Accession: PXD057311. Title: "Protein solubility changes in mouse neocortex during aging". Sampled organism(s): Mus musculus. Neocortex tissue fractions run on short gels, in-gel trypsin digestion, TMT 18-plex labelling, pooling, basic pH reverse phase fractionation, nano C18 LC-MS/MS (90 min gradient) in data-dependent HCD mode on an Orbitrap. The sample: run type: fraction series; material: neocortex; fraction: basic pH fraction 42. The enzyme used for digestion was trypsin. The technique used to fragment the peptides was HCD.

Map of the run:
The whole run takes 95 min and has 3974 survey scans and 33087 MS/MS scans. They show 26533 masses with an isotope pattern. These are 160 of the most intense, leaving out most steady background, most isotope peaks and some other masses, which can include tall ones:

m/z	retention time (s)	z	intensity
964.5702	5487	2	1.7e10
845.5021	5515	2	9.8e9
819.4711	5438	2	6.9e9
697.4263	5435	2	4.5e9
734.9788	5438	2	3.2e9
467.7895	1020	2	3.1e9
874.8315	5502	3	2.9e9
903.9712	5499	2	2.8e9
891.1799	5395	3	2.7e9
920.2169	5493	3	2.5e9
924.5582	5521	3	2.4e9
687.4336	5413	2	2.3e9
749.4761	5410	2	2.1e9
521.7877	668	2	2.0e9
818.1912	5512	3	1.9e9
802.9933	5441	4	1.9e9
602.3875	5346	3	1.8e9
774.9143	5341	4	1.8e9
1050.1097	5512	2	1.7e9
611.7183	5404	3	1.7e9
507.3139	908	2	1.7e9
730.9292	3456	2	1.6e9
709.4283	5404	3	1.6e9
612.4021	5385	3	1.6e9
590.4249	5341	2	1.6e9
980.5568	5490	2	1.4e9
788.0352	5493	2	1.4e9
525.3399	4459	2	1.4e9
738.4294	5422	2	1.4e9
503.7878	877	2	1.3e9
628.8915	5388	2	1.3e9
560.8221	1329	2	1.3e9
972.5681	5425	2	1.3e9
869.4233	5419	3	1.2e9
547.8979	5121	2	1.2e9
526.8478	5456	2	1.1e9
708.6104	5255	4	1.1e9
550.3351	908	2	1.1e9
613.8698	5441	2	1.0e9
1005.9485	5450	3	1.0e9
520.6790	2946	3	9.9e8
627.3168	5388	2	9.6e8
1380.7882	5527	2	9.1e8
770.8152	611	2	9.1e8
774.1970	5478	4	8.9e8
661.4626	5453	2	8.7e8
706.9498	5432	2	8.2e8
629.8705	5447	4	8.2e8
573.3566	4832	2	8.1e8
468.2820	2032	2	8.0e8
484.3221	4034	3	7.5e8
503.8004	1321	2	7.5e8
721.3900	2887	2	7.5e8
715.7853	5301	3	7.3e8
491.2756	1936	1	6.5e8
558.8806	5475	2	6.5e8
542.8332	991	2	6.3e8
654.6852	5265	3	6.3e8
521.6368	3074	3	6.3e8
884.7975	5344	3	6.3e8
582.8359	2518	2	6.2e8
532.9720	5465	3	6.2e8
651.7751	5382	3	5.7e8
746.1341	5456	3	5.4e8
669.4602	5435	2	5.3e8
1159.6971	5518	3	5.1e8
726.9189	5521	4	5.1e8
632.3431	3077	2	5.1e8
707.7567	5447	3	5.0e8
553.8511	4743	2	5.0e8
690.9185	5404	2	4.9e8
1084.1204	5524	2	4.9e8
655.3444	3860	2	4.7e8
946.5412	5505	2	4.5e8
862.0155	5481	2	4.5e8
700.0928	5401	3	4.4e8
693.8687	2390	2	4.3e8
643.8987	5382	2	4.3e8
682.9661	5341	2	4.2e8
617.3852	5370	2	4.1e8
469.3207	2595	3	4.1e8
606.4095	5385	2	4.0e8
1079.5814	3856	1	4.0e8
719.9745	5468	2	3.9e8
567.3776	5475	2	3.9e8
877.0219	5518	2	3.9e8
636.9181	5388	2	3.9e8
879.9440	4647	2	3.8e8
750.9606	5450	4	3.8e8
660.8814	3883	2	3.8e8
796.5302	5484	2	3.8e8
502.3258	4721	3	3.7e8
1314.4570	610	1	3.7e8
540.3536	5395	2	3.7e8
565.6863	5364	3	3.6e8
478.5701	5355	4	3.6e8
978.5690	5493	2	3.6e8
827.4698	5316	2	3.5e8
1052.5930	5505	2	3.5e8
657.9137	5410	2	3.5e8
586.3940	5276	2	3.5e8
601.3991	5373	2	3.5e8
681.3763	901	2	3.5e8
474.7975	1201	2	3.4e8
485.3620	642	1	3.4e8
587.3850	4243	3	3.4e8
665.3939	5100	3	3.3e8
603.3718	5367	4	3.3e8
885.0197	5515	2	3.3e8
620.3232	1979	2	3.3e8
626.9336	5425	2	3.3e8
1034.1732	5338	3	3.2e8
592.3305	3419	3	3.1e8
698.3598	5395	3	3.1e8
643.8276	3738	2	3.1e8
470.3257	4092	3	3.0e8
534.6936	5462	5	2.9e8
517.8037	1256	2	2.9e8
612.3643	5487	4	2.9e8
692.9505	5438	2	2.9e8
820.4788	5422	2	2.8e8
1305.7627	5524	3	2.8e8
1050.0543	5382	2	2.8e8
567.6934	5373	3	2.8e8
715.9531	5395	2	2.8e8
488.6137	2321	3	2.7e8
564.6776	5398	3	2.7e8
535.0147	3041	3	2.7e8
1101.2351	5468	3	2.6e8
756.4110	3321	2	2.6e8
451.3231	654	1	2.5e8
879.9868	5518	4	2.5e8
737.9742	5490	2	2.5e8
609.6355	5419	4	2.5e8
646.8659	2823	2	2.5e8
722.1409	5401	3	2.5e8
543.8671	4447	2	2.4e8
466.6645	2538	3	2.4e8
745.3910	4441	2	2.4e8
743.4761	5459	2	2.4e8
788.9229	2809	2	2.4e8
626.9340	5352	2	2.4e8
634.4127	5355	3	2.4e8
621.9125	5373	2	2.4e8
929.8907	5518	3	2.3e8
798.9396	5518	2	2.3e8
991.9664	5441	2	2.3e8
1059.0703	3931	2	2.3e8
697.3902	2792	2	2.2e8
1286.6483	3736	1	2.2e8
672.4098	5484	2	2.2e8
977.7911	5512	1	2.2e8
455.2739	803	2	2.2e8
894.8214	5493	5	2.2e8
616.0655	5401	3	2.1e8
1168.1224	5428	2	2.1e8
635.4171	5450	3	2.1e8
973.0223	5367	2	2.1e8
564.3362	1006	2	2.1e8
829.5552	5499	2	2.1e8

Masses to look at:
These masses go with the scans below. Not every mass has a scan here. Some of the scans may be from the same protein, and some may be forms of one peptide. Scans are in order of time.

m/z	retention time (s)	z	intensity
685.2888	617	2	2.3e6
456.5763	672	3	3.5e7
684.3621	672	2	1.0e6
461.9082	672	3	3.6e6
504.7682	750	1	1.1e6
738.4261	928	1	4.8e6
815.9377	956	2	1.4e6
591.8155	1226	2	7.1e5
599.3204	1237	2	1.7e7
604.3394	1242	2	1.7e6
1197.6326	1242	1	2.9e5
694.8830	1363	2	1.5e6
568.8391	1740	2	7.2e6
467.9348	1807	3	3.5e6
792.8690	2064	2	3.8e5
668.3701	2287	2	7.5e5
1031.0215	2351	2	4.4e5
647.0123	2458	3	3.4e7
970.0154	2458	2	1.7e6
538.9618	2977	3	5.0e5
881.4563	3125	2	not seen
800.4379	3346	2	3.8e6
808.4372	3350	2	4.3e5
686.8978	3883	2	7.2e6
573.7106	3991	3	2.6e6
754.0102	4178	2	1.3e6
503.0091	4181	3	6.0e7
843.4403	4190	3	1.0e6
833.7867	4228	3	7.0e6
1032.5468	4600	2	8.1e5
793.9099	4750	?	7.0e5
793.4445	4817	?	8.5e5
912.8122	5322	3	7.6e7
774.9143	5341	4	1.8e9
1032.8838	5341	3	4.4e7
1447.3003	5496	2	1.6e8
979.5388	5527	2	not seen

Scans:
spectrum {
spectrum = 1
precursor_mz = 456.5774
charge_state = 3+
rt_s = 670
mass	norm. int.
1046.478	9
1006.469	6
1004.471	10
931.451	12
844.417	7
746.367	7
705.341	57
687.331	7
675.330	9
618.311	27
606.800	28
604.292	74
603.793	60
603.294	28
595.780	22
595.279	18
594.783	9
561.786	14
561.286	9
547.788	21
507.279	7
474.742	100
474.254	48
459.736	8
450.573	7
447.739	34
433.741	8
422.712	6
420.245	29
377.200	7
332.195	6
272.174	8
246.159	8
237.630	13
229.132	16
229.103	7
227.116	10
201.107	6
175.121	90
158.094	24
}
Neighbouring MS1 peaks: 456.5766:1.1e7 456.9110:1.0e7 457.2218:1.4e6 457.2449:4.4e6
Explained peaks: 175.121 y1; 246.159 y2; 377.200 y3; 474.254 y4; 237.630 y4(2+); 561.286 y5; 618.311 y6; 705.341 y7; 474.742 y9(2+); 420.245 b1; 507.279 b2; 332.195 b3(2+); 447.739 b6(2+); 561.786 b8(2+); 158.094 y1-NH3; 229.132 y2-NH3; 687.331 y7-H2O; 844.417 y8-NH3; 422.712 y8-NH3(2+); 931.451 y9-NH3; 450.573 prec-H2O(3+); 201.107 int(PM-CO); 229.103 int(PM)
Leading candidate: [+304.2071]-DSRSGSPMAR (confidence 99%)

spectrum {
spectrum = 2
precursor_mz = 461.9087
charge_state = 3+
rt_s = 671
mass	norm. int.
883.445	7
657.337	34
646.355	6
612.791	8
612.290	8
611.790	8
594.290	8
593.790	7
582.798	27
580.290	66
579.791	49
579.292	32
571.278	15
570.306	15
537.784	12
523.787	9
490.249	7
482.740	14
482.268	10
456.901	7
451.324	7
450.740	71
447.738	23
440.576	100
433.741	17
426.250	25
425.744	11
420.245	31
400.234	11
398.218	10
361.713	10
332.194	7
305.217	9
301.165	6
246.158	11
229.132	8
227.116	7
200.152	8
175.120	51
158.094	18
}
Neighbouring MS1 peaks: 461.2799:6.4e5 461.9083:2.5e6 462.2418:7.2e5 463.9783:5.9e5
Relative to scan 1, the neutral mass is about 15.99 Da heavier. The peaks in common include that scan's b1, b3(2+), b6(2+), y1 and y2. Moved by the same mass, divided by the ion's charge: scan 1's y4 to 490.249, y9(2+) to 482.740.
Explained peaks: 175.120 y1; 246.158 y2; 490.249 y4; 482.740 y9(2+); 420.245 b1; 332.194 b3(2+); 447.738 b6(2+); 158.094 y1-NH3; 229.132 y2-NH3; 426.250 y4-CH4SO; 570.306 y6-CH4SO; 657.337 y7-CH4SO; 450.740 y9-CH4SO(2+); 646.355 b3-NH3; 440.576 prec-CH4SO(3+); 301.165 int(RSG); 305.217 cleaved tag
Leading candidate: [+304.2071]-DSRSGSPM[+15.9949]AR (confidence 99%)

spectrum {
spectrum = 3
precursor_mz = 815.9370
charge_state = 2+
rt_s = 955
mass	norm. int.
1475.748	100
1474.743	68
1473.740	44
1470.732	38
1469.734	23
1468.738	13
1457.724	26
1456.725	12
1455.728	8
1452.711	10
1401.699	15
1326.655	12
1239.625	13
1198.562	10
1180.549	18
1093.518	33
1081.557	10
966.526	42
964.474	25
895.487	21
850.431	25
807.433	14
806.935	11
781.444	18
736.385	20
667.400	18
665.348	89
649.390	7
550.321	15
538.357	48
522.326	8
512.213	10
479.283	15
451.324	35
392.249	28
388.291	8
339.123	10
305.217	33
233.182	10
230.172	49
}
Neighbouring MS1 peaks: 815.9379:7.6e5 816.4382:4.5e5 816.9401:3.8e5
Explained peaks: 451.324 y1; 538.357 y2; 667.400 y3; 781.444 y4; 895.487 y5; 966.526 y6; 1081.557 y7; 1239.625 y9; 392.249 b1; 479.283 b2; 550.321 b3; 665.348 b4; 736.385 b5; 850.431 b6; 964.474 b7; 1093.518 b8; 1180.549 b9; 649.390 y3-H2O; 522.326 a3; 806.935 prec-H2O(2+); 305.217 cleaved tag; 807.433 prec-H2O(2+) iso1
Leading candidate: [+304.2071]-SSADANNESK[+304.2071] (confidence 99%)

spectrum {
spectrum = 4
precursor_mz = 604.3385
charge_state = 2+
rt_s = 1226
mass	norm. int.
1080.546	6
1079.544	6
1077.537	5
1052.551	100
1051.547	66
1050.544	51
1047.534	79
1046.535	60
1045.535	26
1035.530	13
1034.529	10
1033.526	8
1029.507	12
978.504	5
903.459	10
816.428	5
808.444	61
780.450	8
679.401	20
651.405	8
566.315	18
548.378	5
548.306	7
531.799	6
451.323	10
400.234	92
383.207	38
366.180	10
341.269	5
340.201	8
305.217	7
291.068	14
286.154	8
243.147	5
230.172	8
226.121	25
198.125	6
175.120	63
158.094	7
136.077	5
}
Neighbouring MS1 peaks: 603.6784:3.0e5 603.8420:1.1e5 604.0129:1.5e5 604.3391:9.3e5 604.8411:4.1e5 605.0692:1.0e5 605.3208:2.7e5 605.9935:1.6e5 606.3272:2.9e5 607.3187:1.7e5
Explained peaks: 175.120 y1; 400.234 y3; 816.428 y7; 566.315 b3; 679.401 b4; 808.444 b5; 158.094 y1-NH3; 286.154 y2-NH3; 383.207 y3-NH3; 548.306 b3-H2O; 651.405 a4; 780.450 a5; 305.217 cleaved tag
Leading candidate: [+304.2071]-SSSLEPQR (confidence 99%)

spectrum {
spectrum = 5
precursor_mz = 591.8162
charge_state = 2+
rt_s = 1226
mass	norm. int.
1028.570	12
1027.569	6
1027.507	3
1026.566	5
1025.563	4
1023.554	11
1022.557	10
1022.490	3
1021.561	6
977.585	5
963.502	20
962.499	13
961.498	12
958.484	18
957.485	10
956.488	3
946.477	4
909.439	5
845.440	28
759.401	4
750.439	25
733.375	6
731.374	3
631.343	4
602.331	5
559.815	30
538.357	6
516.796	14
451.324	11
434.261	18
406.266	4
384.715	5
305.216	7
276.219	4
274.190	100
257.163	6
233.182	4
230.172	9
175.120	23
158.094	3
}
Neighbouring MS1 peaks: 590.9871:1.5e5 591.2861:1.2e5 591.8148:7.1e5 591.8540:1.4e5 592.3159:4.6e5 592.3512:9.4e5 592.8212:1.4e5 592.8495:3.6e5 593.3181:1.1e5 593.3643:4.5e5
Explained peaks: 175.120 y1; 274.190 y2; 602.331 y5; 731.374 y6; 909.439 b5; 158.094 y1-NH3; 257.163 y2-NH3; 631.343 b3-CH4SO; 845.440 b5-CH4SO; 559.815 prec-CH4SO(2+); 305.216 cleaved tag
Leading candidate: [+304.2071]-M[+15.9949]ENVDVR (confidence 99%)

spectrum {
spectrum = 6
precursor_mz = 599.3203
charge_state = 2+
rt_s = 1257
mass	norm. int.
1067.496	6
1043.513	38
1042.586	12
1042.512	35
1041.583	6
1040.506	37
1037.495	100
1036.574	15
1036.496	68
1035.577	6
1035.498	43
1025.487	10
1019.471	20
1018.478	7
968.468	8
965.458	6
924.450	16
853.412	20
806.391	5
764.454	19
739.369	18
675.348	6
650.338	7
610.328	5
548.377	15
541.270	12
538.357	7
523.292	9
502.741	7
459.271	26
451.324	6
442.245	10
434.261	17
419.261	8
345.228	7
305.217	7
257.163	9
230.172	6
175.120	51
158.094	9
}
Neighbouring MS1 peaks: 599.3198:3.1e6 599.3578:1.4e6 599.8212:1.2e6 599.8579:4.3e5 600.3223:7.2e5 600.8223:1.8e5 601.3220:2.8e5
Explained peaks: 175.120 y1; 345.228 y3; 459.271 y4; 675.348 y6; 806.391 y7; 523.292 b2; 610.328 b3; 739.369 b4; 853.412 b5; 924.450 b6; 158.094 y1-NH3; 257.163 y2-NH3; 442.245 y4-NH3; 305.217 cleaved tag
Leading candidate: [+304.2071]-SMSENAVR (confidence 99%)

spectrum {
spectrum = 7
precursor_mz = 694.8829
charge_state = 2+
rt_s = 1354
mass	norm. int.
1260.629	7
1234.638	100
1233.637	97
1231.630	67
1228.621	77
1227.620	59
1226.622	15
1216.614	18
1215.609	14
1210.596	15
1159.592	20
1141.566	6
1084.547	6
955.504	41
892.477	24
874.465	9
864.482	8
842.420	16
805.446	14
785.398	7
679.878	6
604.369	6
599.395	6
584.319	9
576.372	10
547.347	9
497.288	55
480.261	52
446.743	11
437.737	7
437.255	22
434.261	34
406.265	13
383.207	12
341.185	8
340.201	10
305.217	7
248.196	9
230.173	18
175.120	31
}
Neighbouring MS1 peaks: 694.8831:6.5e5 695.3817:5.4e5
Explained peaks: 175.120 y1; 497.288 y4; 584.319 y5; 785.398 y7; 842.420 y8; 955.504 y9; 434.261 b1; 547.347 b2; 604.369 b3; 805.446 b5; 892.477 b6; 383.207 y3-NH3; 480.261 y4-NH3; 874.465 b6-H2O; 406.265 a1; 576.372 a3; 864.482 a6; 305.217 cleaved tag
Leading candidate: [+304.2071]-ELGSNSPPQR (confidence 99%)

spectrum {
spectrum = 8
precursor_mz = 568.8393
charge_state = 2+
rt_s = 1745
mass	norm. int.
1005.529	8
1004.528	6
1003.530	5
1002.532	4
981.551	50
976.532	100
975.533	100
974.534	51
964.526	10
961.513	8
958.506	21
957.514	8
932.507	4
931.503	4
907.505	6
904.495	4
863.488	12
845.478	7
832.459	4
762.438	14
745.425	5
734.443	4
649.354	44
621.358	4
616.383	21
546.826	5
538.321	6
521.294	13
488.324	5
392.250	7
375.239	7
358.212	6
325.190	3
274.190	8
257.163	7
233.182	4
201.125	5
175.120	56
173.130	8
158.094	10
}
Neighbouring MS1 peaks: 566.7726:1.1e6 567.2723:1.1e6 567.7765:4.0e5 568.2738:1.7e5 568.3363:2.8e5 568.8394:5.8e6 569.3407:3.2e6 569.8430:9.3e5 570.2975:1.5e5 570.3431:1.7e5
Explained peaks: 175.120 y1; 274.190 y2; 375.239 y3; 488.324 y4; 616.383 y5; 745.425 y6; 392.250 b1; 521.294 b2; 649.354 b3; 762.438 b4; 863.488 b5; 158.094 y1-NH3; 257.163 y2-NH3; 358.212 y3-NH3; 845.478 b5-H2O; 621.358 a3; 734.443 a4
Leading candidate: [+304.2071]-SEQITVR (confidence 99%)

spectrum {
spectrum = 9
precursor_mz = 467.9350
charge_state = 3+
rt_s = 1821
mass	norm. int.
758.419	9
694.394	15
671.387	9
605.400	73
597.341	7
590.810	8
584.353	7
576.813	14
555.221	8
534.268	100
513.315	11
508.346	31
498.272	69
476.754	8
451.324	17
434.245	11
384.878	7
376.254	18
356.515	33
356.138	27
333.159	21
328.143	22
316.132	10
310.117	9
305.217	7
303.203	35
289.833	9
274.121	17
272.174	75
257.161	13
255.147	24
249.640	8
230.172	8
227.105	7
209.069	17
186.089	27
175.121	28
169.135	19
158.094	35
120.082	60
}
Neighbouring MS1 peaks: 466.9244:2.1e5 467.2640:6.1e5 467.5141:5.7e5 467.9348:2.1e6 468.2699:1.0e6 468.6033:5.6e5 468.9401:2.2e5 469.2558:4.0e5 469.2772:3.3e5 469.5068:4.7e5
Explained peaks: -
Leading candidate: no reliable match

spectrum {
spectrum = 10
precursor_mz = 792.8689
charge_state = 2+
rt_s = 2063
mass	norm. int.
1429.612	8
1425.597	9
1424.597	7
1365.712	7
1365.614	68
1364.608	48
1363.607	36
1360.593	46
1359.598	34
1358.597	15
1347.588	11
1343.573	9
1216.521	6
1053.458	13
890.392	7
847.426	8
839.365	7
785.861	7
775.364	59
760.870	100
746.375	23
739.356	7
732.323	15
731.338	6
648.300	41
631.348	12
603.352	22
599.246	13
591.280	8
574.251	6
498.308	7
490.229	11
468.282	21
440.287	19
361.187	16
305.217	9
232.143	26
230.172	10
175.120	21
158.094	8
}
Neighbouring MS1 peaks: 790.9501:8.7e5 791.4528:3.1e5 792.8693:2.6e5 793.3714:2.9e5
Explained peaks: 175.120 y1; 232.143 y2; 361.187 y3; 490.229 y4; 591.280 y5; 839.365 y7; 468.282 b1; 631.348 b2; 746.375 b3; 847.426 b4; 158.094 y1-NH3; 574.251 y5-NH3; 775.364 y7-CH4SO; 890.392 y8-CH4SO; 1053.458 y9-CH4SO; 440.287 a1; 603.352 a2; 760.870 prec-CH4SO(2+); 305.217 cleaved tag
Leading candidate: [+304.2071]-YYDTM[+15.9949]TEEGR (confidence 99%)

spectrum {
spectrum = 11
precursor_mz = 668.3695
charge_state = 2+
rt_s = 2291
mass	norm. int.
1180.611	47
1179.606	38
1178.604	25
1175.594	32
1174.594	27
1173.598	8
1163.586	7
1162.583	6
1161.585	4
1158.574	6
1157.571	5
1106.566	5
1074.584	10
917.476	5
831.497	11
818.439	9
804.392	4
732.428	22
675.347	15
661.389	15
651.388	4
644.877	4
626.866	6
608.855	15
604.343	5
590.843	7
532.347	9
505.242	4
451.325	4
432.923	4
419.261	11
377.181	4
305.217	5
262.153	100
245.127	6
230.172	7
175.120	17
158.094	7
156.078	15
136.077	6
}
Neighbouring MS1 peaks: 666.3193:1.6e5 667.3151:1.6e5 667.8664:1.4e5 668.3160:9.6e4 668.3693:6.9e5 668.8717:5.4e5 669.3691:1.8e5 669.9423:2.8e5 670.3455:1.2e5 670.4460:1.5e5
Explained peaks: 175.120 y1; 262.153 y2; 377.181 y3; 505.242 y4; 675.347 y6; 804.392 y7; 917.476 y8; 419.261 b1; 532.347 b2; 661.389 b3; 732.428 b4; 831.497 b5; 1074.584 b7; 158.094 y1-NH3; 245.127 y2-NH3; 305.217 cleaved tag
Leading candidate: [+304.2071]-NLEAVQDSR (confidence 99%)

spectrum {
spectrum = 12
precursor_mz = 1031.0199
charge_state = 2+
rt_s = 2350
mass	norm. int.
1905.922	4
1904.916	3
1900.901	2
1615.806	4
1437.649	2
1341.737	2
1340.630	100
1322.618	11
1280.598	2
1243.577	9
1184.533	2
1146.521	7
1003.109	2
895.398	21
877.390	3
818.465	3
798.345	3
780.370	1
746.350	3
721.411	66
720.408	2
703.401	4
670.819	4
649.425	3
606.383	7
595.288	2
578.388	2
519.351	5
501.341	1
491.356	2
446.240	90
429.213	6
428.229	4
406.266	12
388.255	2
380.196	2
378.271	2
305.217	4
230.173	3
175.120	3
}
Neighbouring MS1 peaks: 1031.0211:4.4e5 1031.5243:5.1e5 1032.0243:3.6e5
Explained peaks: 175.120 y1; 446.240 y4; 746.350 y7; 1146.521 y12; 1243.577 y13; 1340.630 y14; 670.819 y14(2+); 406.266 b1; 519.351 b2; 606.383 b3; 721.411 b4; 818.465 b5; 1615.806 b14; 428.229 y4-H2O; 429.213 y4-NH3; 1322.618 y14-H2O; 1437.649 y15-H2O; 501.341 b2-H2O; 703.401 b4-H2O; 378.271 a1; 491.356 a2; 578.388 a3; 380.196 int(PPGGA); 305.217 cleaved tag
Leading candidate: [+304.2071]-TLSDPPGGASQGQDPSSR (confidence 99%)

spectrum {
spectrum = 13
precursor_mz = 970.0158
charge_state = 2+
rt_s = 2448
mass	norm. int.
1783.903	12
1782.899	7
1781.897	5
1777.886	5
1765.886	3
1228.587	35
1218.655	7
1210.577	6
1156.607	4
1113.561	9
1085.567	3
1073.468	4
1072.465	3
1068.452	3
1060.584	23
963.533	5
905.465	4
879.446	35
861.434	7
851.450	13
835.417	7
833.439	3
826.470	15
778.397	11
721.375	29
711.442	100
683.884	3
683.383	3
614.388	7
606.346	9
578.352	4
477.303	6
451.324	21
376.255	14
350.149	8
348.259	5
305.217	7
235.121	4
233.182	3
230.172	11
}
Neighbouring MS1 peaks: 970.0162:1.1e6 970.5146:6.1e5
Explained peaks: 451.324 y1; 614.388 y2; 711.442 y3; 826.470 y4; 963.533 y5; 1060.584 y6; 1218.655 y8; 376.255 b1; 477.303 b2; 606.346 b3; 721.375 b4; 778.397 b5; 879.446 b6; 1113.561 b8; 1228.587 b9; 861.434 b6-H2O; 1210.577 b9-H2O; 348.259 a1; 578.352 a3; 851.450 a6; 1085.567 a8; 235.121 int(PH); 350.149 int(PHD); 305.217 cleaved tag
Leading candidate: [+304.2071]-ATEDGTPHDPYK[+304.2071] (confidence 99%)

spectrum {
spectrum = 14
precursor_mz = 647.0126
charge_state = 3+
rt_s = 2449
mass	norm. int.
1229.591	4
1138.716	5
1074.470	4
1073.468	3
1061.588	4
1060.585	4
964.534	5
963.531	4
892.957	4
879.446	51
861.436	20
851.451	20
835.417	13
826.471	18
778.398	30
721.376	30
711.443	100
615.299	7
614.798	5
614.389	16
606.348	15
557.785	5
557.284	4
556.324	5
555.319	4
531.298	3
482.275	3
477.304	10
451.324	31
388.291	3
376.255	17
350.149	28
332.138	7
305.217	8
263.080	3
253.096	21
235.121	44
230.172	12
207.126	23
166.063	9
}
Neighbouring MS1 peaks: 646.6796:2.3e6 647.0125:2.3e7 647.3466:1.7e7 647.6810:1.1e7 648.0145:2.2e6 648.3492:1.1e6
Same neutral mass as scan 13, at another charge and at about the same time. Recurring here: that scan's b5, b6, y1, y2, y3, y4, y5 and y6.
Explained peaks: 451.324 y1; 614.389 y2; 711.443 y3; 826.471 y4; 963.531 y5; 1060.585 y6; 376.255 b1; 477.304 b2; 606.348 b3; 721.376 b4; 778.398 b5; 879.446 b6; 557.284 b8(2+); 614.798 b9(2+); 861.436 b6-H2O; 851.451 a6; 207.126 int(PH-CO); 235.121 int(PH); 253.096 int(HD); 350.149 int(PHD); 305.217 cleaved tag; 557.785 b8(2+) iso1; 615.299 b9(2+) iso1; 964.534 y5 iso1; 1061.588 y6 iso1
Leading candidate: [+304.2071]-ATEDGTPHDPYK[+304.2071] (confidence 99%)

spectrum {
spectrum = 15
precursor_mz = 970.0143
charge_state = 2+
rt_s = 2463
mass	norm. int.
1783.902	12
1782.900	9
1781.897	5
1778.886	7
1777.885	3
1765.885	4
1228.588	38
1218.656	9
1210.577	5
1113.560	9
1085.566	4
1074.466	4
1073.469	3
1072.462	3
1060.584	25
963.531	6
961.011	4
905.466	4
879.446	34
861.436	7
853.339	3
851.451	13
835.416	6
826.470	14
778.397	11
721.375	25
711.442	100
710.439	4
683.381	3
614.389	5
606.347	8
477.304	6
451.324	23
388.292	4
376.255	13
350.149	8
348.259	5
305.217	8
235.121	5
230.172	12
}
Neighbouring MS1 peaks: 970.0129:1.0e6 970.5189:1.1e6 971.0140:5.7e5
The same neutral mass as scan 14, at another charge and at about the same time. Recurring here: that scan's b5, b6, y1, y2, y3, y4, y5 and y6.
Explained peaks: 451.324 y1; 614.389 y2; 711.442 y3; 826.470 y4; 963.531 y5; 1060.584 y6; 1218.656 y8; 376.255 b1; 477.304 b2; 606.347 b3; 721.375 b4; 778.397 b5; 879.446 b6; 1113.560 b8; 1228.588 b9; 861.436 b6-H2O; 1210.577 b9-H2O; 348.259 a1; 851.451 a6; 1085.566 a8; 961.011 prec-H2O(2+); 235.121 int(PH); 350.149 int(PHD); 305.217 cleaved tag
Leading candidate: [+304.2071]-ATEDGTPHDPYK[+304.2071] (confidence 99%)

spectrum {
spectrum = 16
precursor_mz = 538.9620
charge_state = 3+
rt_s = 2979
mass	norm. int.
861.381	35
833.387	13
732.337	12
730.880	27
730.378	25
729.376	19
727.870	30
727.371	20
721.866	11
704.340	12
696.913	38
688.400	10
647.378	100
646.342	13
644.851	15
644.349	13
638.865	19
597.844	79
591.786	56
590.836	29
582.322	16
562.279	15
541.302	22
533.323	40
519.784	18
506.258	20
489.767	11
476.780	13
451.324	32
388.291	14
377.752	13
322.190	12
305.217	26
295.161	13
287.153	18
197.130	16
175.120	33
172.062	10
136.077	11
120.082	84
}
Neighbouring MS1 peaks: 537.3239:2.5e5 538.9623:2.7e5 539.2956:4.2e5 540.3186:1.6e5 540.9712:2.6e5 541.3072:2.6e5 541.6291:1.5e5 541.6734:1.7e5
Explained peaks: 451.324 y1; 377.752 y3(2+); 172.062 b1; 732.337 b5; 861.381 b6; 704.340 a5; 833.387 a6; 120.082 F immonium; 305.217 cleaved tag
Leading candidate: [+42.0106]-EFRQEEFRK[+304.2071] (confidence 99%)

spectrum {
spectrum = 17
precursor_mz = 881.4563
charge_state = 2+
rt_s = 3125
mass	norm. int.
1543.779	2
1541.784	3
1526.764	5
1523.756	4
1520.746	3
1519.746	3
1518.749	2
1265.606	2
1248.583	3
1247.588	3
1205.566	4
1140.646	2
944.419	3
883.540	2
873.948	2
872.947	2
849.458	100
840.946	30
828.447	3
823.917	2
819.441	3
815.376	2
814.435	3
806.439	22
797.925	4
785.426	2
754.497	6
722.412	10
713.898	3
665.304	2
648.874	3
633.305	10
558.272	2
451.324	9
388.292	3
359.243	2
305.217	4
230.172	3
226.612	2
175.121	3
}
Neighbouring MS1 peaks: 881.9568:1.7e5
Explained peaks: 451.324 y1; 754.497 y3; 883.540 y4; 1140.646 y6; 648.874 y7(2+); 722.412 y8(2+); 713.898 y8-NH3(2+); 558.272 b4-CH4SO; 815.376 b6-CH4SO; 944.419 b7-CH4SO; 1247.588 b9-CH4SO; 849.458 prec-CH4SO(2+); 872.947 prec-NH3(2+); 305.217 cleaved tag; 1248.583 b9-CH4SO iso1
Leading candidate: [+42.0106]-M[+15.9949]EFRQEEFRK[+304.2071] (confidence 90%)

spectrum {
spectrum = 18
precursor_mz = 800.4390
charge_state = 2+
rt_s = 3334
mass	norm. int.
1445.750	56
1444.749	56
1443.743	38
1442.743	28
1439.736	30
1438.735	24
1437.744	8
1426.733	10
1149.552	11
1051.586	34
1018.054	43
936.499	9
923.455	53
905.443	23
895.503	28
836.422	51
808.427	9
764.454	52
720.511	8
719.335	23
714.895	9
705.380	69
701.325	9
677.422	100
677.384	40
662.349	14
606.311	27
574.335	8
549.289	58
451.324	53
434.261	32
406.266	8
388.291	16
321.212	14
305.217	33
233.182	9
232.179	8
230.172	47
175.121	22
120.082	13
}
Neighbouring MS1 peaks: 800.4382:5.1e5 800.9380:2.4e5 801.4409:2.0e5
Explained peaks: 451.324 y1; 677.422 y3; 764.454 y4; 895.503 y5; 1051.586 y7; 434.261 b1; 549.289 b2; 606.311 b3; 705.380 b4; 836.422 b5; 923.455 b6; 1149.552 b8; 905.443 b6-H2O; 406.266 a1; 677.384 a4; 808.427 a5; 305.217 cleaved tag
Leading candidate: [+304.2071]-EDGVMSPEK[+304.2071] (confidence 99%)

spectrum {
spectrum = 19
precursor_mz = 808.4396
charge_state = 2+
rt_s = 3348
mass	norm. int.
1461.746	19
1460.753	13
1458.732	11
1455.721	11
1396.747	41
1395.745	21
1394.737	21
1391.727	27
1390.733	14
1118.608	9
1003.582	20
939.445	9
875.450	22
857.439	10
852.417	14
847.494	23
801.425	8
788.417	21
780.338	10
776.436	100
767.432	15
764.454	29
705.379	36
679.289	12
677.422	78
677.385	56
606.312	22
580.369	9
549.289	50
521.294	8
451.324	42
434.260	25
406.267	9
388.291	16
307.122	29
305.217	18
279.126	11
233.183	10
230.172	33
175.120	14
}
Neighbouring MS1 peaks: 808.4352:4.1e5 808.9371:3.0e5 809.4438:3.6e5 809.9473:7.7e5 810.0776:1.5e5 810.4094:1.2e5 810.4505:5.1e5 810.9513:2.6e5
Relative to scan 18, this peptide measures about 16.00 Da heavier. The peaks in common include scan 18's b1, b2, b3, b4, y1, y3 and y4. Shifted by that mass: scan 18's b5 to 852.417, b6 to 939.445.
Explained peaks: 451.324 y1; 580.369 y2; 677.422 y3; 764.454 y4; 434.260 b1; 549.289 b2; 606.312 b3; 705.379 b4; 852.417 b5; 939.445 b6; 847.494 y5-CH4SO; 1003.582 y7-CH4SO; 1118.608 y8-CH4SO; 788.417 b5-CH4SO; 875.450 b6-CH4SO; 406.267 a1; 521.294 a2; 677.385 a4; 776.436 prec-CH4SO(2+); 305.217 cleaved tag
Leading candidate: [+304.2071]-EDGVM[+15.9949]SPEK[+304.2071] (confidence 99%)

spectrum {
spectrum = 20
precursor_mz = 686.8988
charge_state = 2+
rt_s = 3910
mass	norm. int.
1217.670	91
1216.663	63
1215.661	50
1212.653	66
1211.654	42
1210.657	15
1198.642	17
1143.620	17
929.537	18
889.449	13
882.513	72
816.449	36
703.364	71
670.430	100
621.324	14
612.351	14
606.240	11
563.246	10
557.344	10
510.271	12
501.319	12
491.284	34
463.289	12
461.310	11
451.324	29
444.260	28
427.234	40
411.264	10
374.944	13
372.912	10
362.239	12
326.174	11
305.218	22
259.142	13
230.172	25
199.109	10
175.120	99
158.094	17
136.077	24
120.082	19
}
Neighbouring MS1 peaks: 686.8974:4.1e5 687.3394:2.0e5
Explained peaks: 175.120 y1; 444.260 y4; 557.344 y5; 670.430 y6; 882.513 y8; 362.239 b1; 491.284 b2; 703.364 b4; 816.449 b5; 929.537 b6; 158.094 y1-NH3; 259.142 y2-NH3; 427.234 y4-NH3; 463.289 a2; 326.174 int(PDI); 305.218 cleaved tag
Leading candidate: [+304.2071]-GEPDIIPATR (confidence 99%)

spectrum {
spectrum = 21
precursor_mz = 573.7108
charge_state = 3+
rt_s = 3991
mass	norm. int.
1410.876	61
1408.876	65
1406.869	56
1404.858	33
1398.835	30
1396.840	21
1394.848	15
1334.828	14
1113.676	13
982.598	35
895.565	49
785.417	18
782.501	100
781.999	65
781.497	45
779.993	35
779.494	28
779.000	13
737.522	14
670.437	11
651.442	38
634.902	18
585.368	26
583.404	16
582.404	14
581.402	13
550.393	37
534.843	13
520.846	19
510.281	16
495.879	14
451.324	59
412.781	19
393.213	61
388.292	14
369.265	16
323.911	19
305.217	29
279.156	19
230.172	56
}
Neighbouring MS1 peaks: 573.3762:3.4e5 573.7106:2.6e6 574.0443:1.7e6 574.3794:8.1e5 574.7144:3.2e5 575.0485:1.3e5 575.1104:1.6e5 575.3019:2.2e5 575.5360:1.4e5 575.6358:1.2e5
Explained peaks: 451.324 y1; 550.393 y2; 651.442 y3; 895.565 y5; 982.598 y6; 737.522 b1; 369.265 b1(2+); 412.781 b2(2+); 534.843 b4(2+); 585.368 b5(2+); 634.902 b6(2+); 305.217 cleaved tag
Leading candidate: [+304.2071]-K[+304.2071]SPFTVK[+304.2071] (confidence 99%)

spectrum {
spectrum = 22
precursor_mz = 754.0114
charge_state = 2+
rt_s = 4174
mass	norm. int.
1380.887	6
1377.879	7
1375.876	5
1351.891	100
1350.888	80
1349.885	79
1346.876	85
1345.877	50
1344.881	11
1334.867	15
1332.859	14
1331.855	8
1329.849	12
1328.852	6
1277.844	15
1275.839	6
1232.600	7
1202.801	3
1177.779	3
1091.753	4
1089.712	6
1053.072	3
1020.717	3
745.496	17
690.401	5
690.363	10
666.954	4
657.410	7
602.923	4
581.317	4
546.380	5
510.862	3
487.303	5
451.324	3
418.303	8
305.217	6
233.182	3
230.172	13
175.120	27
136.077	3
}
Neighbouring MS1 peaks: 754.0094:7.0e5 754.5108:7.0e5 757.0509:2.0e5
Explained peaks: 175.120 y1; 487.303 y4; 657.410 y6; 1089.712 y7; 418.303 b1; 1020.717 b4; 510.862 b4(2+); 1091.753 b5; 546.380 b5(2+); 602.923 b6(2+); 666.954 b7(2+); 745.496 prec-NH3(2+); 305.217 cleaved tag
Leading candidate: [+304.2071]-LK[+304.2071]GLALQR (confidence 90%)

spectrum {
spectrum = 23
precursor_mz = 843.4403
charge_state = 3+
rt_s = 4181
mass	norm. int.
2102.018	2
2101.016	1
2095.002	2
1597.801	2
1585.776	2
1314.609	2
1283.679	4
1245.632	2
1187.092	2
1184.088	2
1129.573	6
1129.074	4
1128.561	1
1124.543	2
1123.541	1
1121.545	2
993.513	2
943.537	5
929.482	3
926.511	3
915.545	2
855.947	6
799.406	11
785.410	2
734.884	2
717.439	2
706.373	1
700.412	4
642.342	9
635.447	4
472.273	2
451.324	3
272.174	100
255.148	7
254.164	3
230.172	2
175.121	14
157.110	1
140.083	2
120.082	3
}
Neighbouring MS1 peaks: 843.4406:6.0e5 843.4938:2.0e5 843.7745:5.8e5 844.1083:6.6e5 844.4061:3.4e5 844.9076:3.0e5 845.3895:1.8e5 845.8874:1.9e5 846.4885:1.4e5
Explained peaks: 175.121 y1; 272.174 y2; 1245.632 y11; 1585.776 y14; 717.439 b4; 943.537 b6; 472.273 b6(2+); 1283.679 b9; 642.342 b9(2+); 706.373 b10(2+); 734.884 b11(2+); 1597.801 b12; 799.406 b12(2+); 855.947 b13(2+); 929.482 b14(2+); 993.513 b15(2+); 1129.074 b18(2+); 157.110 y1-H2O; 254.164 y2-H2O; 255.148 y2-NH3; 700.412 b4-NH3; 926.511 b6-NH3; 915.545 a6; 120.082 F immonium; 1129.573 b18(2+) iso1
Leading candidate: [+304.2071]-AARNPEPQDQGELFQGVDPR (confidence 99%)

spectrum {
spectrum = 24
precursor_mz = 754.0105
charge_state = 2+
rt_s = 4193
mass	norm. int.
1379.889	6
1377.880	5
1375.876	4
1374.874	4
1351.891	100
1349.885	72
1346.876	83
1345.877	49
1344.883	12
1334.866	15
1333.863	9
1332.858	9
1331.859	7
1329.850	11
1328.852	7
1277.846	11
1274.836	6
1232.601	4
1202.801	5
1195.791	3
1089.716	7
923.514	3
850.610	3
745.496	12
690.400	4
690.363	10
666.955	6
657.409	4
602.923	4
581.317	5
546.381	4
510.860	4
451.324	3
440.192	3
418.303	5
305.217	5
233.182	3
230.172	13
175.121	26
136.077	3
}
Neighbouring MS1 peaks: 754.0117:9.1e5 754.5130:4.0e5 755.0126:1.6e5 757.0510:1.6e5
The same precursor as scan 22 and at about the same time. Shared peaks include scan 22's b1, b4(2+), b5(2+), b6(2+), b7(2+), y1, y6 and y7.
Explained peaks: 175.121 y1; 657.409 y6; 1089.716 y7; 418.303 b1; 850.610 b2; 510.860 b4(2+); 546.381 b5(2+); 602.923 b6(2+); 666.955 b7(2+); 745.496 prec-NH3(2+); 305.217 cleaved tag
Leading candidate: [+304.2071]-LK[+304.2071]GLALQR (confidence 90%)

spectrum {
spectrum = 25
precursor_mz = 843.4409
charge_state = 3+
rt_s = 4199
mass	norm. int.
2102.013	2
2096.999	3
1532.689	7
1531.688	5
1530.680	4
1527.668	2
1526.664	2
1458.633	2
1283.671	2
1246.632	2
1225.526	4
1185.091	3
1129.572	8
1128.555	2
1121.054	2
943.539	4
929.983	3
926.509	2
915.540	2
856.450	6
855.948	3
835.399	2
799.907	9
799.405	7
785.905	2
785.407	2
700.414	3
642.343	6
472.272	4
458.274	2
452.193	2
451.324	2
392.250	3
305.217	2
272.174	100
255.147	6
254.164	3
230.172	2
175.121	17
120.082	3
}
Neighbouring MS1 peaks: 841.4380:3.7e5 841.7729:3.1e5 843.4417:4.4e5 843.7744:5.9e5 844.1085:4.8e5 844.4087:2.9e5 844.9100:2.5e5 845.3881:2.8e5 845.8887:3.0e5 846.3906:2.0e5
The same precursor as scan 23 and at about the same time. The peaks in common include that scan's b6, b6(2+), b9, b9(2+), b12(2+), b13(2+), y1 and y2.
Explained peaks: 175.121 y1; 272.174 y2; 943.539 b6; 472.272 b6(2+); 1283.671 b9; 642.343 b9(2+); 799.405 b12(2+); 855.948 b13(2+); 254.164 y2-H2O; 255.147 y2-NH3; 700.414 b4-NH3; 926.509 b6-NH3; 915.540 a6; 120.082 F immonium; 305.217 cleaved tag; 799.907 b12(2+) iso1; 856.450 b13(2+) iso1
Leading candidate: [+304.2071]-AARNPEPQDQGELFQGVDPR (confidence 90%)

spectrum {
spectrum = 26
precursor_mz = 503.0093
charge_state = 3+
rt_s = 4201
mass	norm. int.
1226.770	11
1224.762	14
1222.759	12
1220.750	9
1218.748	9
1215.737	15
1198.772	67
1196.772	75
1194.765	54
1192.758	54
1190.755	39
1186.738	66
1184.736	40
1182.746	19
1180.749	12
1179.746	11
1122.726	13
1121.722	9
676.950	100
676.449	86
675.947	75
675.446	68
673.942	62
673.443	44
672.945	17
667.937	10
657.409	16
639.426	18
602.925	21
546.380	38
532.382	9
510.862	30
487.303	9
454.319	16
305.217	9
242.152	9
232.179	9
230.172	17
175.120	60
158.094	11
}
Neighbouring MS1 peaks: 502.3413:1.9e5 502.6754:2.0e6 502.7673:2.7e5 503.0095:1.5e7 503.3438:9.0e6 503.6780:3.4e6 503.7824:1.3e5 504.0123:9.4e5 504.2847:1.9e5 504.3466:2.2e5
Same neutral mass as scan 24, in a different charge state and at about the same time. Recurring here: that scan's b4(2+), b5(2+), b6(2+), y1 and y6.
Explained peaks: 175.120 y1; 487.303 y4; 657.409 y6; 454.319 b3(2+); 510.862 b4(2+); 546.380 b5(2+); 602.925 b6(2+); 158.094 y1-NH3; 305.217 cleaved tag
Leading candidate: [+304.2071]-LK[+304.2071]GLALQR (confidence 99%)

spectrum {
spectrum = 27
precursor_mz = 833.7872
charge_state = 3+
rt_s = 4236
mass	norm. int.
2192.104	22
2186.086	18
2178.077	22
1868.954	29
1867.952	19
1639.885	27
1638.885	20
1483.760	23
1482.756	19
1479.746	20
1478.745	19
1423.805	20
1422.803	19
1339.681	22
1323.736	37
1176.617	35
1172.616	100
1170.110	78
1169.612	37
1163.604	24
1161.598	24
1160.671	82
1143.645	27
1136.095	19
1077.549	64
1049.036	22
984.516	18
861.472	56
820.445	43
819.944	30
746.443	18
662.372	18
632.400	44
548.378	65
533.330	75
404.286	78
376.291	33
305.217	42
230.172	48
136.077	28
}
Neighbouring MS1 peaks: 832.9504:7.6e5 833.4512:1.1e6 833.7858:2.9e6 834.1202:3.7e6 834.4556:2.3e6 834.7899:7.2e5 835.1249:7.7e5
Explained peaks: 548.378 y2; 1160.671 y7; 1323.736 y8; 662.372 y8(2+); 1422.803 y9; 1638.885 y11; 819.944 y11(2+); 1867.952 y13; 404.286 b1; 533.330 b2; 632.400 b3; 746.443 b4; 861.472 b5; 1077.549 b7; 1176.617 b8; 1339.681 b9; 1143.645 y7-NH3; 376.291 a1; 136.077 Y immonium; 305.217 cleaved tag; 820.445 y11(2+) iso1; 1423.805 y9 iso1; 1639.885 y11 iso1; 1868.954 y13 iso1
Leading candidate: [+304.2071]-VEVNDSEVYPTEREPK[+304.2071] (confidence 99%)

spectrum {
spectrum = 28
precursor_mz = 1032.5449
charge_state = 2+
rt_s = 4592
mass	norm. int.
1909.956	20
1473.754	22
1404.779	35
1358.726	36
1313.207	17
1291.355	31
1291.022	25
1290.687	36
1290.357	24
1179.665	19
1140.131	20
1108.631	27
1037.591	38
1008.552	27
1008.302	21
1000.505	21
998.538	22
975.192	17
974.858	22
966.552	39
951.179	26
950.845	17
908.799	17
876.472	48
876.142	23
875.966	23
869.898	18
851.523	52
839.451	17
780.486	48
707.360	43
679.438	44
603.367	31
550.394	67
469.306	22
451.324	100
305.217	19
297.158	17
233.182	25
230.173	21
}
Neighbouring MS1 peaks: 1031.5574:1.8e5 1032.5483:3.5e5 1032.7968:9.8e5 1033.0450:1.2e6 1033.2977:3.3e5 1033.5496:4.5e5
Explained peaks: 451.324 y1; 839.451 y5; 1358.726 y10; 876.472 b6; 305.217 cleaved tag
Leading candidate: [+304.2071]-SAENGIYSVSGDEK[+304.2071] (confidence 90%)

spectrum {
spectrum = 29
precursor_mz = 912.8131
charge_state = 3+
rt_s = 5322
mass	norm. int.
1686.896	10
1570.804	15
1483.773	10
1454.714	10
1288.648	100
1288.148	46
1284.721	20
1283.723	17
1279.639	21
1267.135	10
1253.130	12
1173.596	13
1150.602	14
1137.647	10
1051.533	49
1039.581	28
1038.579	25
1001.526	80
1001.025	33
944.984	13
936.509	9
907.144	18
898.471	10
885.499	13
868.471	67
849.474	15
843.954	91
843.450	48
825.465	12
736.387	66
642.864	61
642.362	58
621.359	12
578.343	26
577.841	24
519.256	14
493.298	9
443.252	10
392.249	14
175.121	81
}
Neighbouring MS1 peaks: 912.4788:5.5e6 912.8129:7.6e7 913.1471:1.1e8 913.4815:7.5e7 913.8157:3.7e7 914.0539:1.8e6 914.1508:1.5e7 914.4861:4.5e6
Explained peaks: 175.121 y1; 519.256 y4; 885.499 y7; 443.252 y7(2+); 577.841 y10(2+); 1283.723 y11; 642.362 y11(2+); 843.450 y15(2+); 1001.025 y18(2+); 392.249 b1; 493.298 b2; 621.359 b3; 736.387 b4; 849.474 b5; 936.509 b6; 1051.533 b7; 1150.602 b8; 868.471 y7-NH3; 1038.579 y9-NH3; 1137.647 y10-NH3; 907.144 prec-NH3(3+); 578.343 y10(2+) iso1; 642.864 y11(2+) iso1; 843.954 y15(2+) iso1; 1039.581 y9-NH3 iso1; 1284.721 y11 iso1
Leading candidate: [+304.2071]-STQDLSDVSTDEVGIPLRNTER (confidence 99%)

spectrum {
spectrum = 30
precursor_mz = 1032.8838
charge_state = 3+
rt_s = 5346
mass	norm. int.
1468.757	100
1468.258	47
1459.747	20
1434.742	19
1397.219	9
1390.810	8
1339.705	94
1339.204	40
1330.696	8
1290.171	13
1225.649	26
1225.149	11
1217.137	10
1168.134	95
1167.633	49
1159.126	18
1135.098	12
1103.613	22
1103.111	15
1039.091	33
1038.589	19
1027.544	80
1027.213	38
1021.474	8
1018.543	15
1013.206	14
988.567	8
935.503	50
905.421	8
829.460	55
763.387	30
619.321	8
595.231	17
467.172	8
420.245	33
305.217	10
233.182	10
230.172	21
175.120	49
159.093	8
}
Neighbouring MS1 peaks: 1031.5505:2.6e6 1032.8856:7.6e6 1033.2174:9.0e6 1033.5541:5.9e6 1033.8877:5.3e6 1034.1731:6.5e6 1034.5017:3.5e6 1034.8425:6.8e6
Explained peaks: 175.120 y1; 619.321 y6; 829.460 y8; 1390.810 y10; 1038.589 y15(2+); 1103.111 y16(2+); 1167.633 y17(2+); 1225.149 y18(2+); 1339.204 y20(2+); 420.245 b1; 763.387 b4; 1021.474 b6; 1159.126 y17-NH3(2+); 1330.696 y20-NH3(2+); 1027.213 prec-NH3(3+); 159.093 W immonium; 305.217 cleaved tag; 1027.544 prec-NH3(3+) iso1; 1039.091 y15(2+) iso1; 1103.613 y16(2+) iso1; 1168.134 y17(2+) iso1; 1225.649 y18(2+) iso1; 1339.705 y20(2+) iso1
Leading candidate: [+304.2071]-DVEDEETWIREK[+304.2071]EPIAASTNR (confidence 90%)

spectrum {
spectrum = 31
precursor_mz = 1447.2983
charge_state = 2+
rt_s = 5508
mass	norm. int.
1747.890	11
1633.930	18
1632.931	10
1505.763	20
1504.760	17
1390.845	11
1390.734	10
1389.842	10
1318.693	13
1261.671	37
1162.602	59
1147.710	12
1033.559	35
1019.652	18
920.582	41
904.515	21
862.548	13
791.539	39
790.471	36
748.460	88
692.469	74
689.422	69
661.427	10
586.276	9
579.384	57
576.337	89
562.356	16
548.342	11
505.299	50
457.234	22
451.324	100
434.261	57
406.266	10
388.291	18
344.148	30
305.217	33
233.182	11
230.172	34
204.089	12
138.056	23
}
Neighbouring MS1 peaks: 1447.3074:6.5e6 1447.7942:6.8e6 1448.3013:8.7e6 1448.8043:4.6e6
Explained peaks: 451.324 y1; 579.384 y2; 692.469 y3; 791.539 y4; 920.582 y5; 1019.652 y6; 1147.710 y7; 1389.842 y9; 1632.931 y12; 434.261 b1; 505.299 b2; 576.337 b3; 689.422 b4; 790.471 b5; 904.515 b6; 1033.559 b7; 1162.602 b8; 1261.671 b9; 1318.693 b10; 1504.760 b12; 562.356 y2-NH3; 406.266 a1; 548.342 a3; 661.427 a4; 305.217 cleaved tag; 1390.845 y9 iso1; 1505.763 b12 iso1; 1633.930 y12 iso1
Leading candidate: [+304.2071]-EAALTNEEVGADLEQVEVLQK[+304.2071] (confidence 99%)

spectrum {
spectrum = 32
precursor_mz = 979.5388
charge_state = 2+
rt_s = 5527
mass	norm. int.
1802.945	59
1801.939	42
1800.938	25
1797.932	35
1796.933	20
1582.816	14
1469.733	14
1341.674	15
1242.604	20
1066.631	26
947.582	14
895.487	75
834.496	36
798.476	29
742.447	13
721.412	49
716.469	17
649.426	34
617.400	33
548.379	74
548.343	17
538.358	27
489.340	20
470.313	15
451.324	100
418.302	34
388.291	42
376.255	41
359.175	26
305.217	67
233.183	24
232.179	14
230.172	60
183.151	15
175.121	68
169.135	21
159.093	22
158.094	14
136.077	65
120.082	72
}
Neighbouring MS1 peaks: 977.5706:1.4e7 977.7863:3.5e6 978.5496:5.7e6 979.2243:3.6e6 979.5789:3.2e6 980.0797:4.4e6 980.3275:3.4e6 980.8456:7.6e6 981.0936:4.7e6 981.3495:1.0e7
Explained peaks: 175.121 y1; 895.487 y7; 1242.604 y10; 1341.674 y11; 1469.733 y12; 1582.816 y13; 376.255 b1; 489.340 b2; 617.400 b3; 716.469 b4; 158.094 y1-NH3; 120.082 F immonium; 305.217 cleaved tag
Leading candidate: [+304.2071]-ALQVMTDFAIQFNR (confidence 90%)

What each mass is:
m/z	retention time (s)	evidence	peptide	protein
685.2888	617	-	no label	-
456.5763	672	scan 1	[+304.2071]-DSRSGSPMAR	Mbp (or a close relative)
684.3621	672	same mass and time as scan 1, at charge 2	[+304.2071]-DSRSGSPMAR	Mbp (or a close relative)
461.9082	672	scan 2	[+304.2071]-DSRSGSPM[+15.9949]AR	Mbp (or a close relative)
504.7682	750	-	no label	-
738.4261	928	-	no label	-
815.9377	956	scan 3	[+304.2071]-SSADANNESK[+304.2071]	Cpd
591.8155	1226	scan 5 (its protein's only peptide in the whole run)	[+304.2071]-M[+15.9949]ENVDVR	Atcay (rests on one peptide)
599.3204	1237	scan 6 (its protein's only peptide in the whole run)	[+304.2071]-SMSENAVR	Mff (rests on one peptide)
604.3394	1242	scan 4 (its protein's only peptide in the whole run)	[+304.2071]-SSSLEPQR	Tmcc2 (rests on one peptide)
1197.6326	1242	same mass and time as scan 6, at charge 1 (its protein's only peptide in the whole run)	[+304.2071]-SMSENAVR	Mff (rests on one peptide)
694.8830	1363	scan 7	[+304.2071]-ELGSNSPPQR	Dpp10
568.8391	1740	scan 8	[+304.2071]-SEQITVR	Dpp10
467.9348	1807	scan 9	no label	-
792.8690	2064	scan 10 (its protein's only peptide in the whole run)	[+304.2071]-YYDTM[+15.9949]TEEGR	Slc24a2 (rests on one peptide)
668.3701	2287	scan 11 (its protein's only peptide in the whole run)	[+304.2071]-NLEAVQDSR	Dock6 (rests on one peptide)
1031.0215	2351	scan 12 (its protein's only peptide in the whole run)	[+304.2071]-TLSDPPGGASQGQDPSSR	Carmil3 (rests on one peptide)
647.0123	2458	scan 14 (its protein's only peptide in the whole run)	[+304.2071]-ATEDGTPHDPYK[+304.2071]	Osbp (rests on one peptide)
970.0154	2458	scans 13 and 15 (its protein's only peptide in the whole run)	[+304.2071]-ATEDGTPHDPYK[+304.2071]	Osbp (rests on one peptide)
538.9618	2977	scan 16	[+42.0106]-EFRQEEFRK[+304.2071]	Slc17a7
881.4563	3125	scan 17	[+42.0106]-M[+15.9949]EFRQEEFRK[+304.2071]	Slc17a7
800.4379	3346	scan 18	[+304.2071]-EDGVMSPEK[+304.2071]	Rtn4
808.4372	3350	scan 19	[+304.2071]-EDGVM[+15.9949]SPEK[+304.2071]	Rtn4
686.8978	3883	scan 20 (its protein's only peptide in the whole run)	[+304.2071]-GEPDIIPATR	Katnb1 (rests on one peptide)
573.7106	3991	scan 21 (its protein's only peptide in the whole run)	[+304.2071]-K[+304.2071]SPFTVK[+304.2071]	Herc4 (rests on one peptide)
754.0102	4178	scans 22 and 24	[+304.2071]-LK[+304.2071]GLALQR	Sptan1
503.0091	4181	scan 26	[+304.2071]-LK[+304.2071]GLALQR	Sptan1
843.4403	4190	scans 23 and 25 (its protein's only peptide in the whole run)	[+304.2071]-AARNPEPQDQGELFQGVDPR	Vgf (rests on one peptide)
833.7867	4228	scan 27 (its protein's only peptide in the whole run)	[+304.2071]-VEVNDSEVYPTEREPK[+304.2071]	Arhgef11 (rests on one peptide)
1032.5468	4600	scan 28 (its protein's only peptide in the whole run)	[+304.2071]-SAENGIYSVSGDEK[+304.2071]	Slc6a8 (rests on one peptide)
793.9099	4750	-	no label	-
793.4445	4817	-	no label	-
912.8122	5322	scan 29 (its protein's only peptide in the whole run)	[+304.2071]-STQDLSDVSTDEVGIPLRNTER	Sorbs1 (rests on one peptide)
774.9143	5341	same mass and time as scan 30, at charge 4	[+304.2071]-DVEDEETWIREK[+304.2071]EPIAASTNR	Sptan1
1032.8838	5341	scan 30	[+304.2071]-DVEDEETWIREK[+304.2071]EPIAASTNR	Sptan1
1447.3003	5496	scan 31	[+304.2071]-EAALTNEEVGADLEQVEVLQK[+304.2071]	Sptan1
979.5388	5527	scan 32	[+304.2071]-ALQVMTDFAIQFNR	Ap1b1

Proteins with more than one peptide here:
- Scans 7 and 8: 2 peptides of Inactive dipeptidyl peptidase 10 (Dpp10, Q6NXK7). These scans cover residues 22-31 and 411-417 of its 797 residues.
- Scans 16 and 17: 2 peptides of Vesicular glutamate transporter 1 (Slc17a7, Q3TXX4). These scans cover residues 1-10 of its 560 residues.
- Scans 22, 24, 26, 30 and 31: 3 peptides of Spectrin alpha chain, non-erythrocytic 1 (Sptan1, P16546). These scans cover residues 240-247, 792-812 and 1111-1131 of its 2472 residues.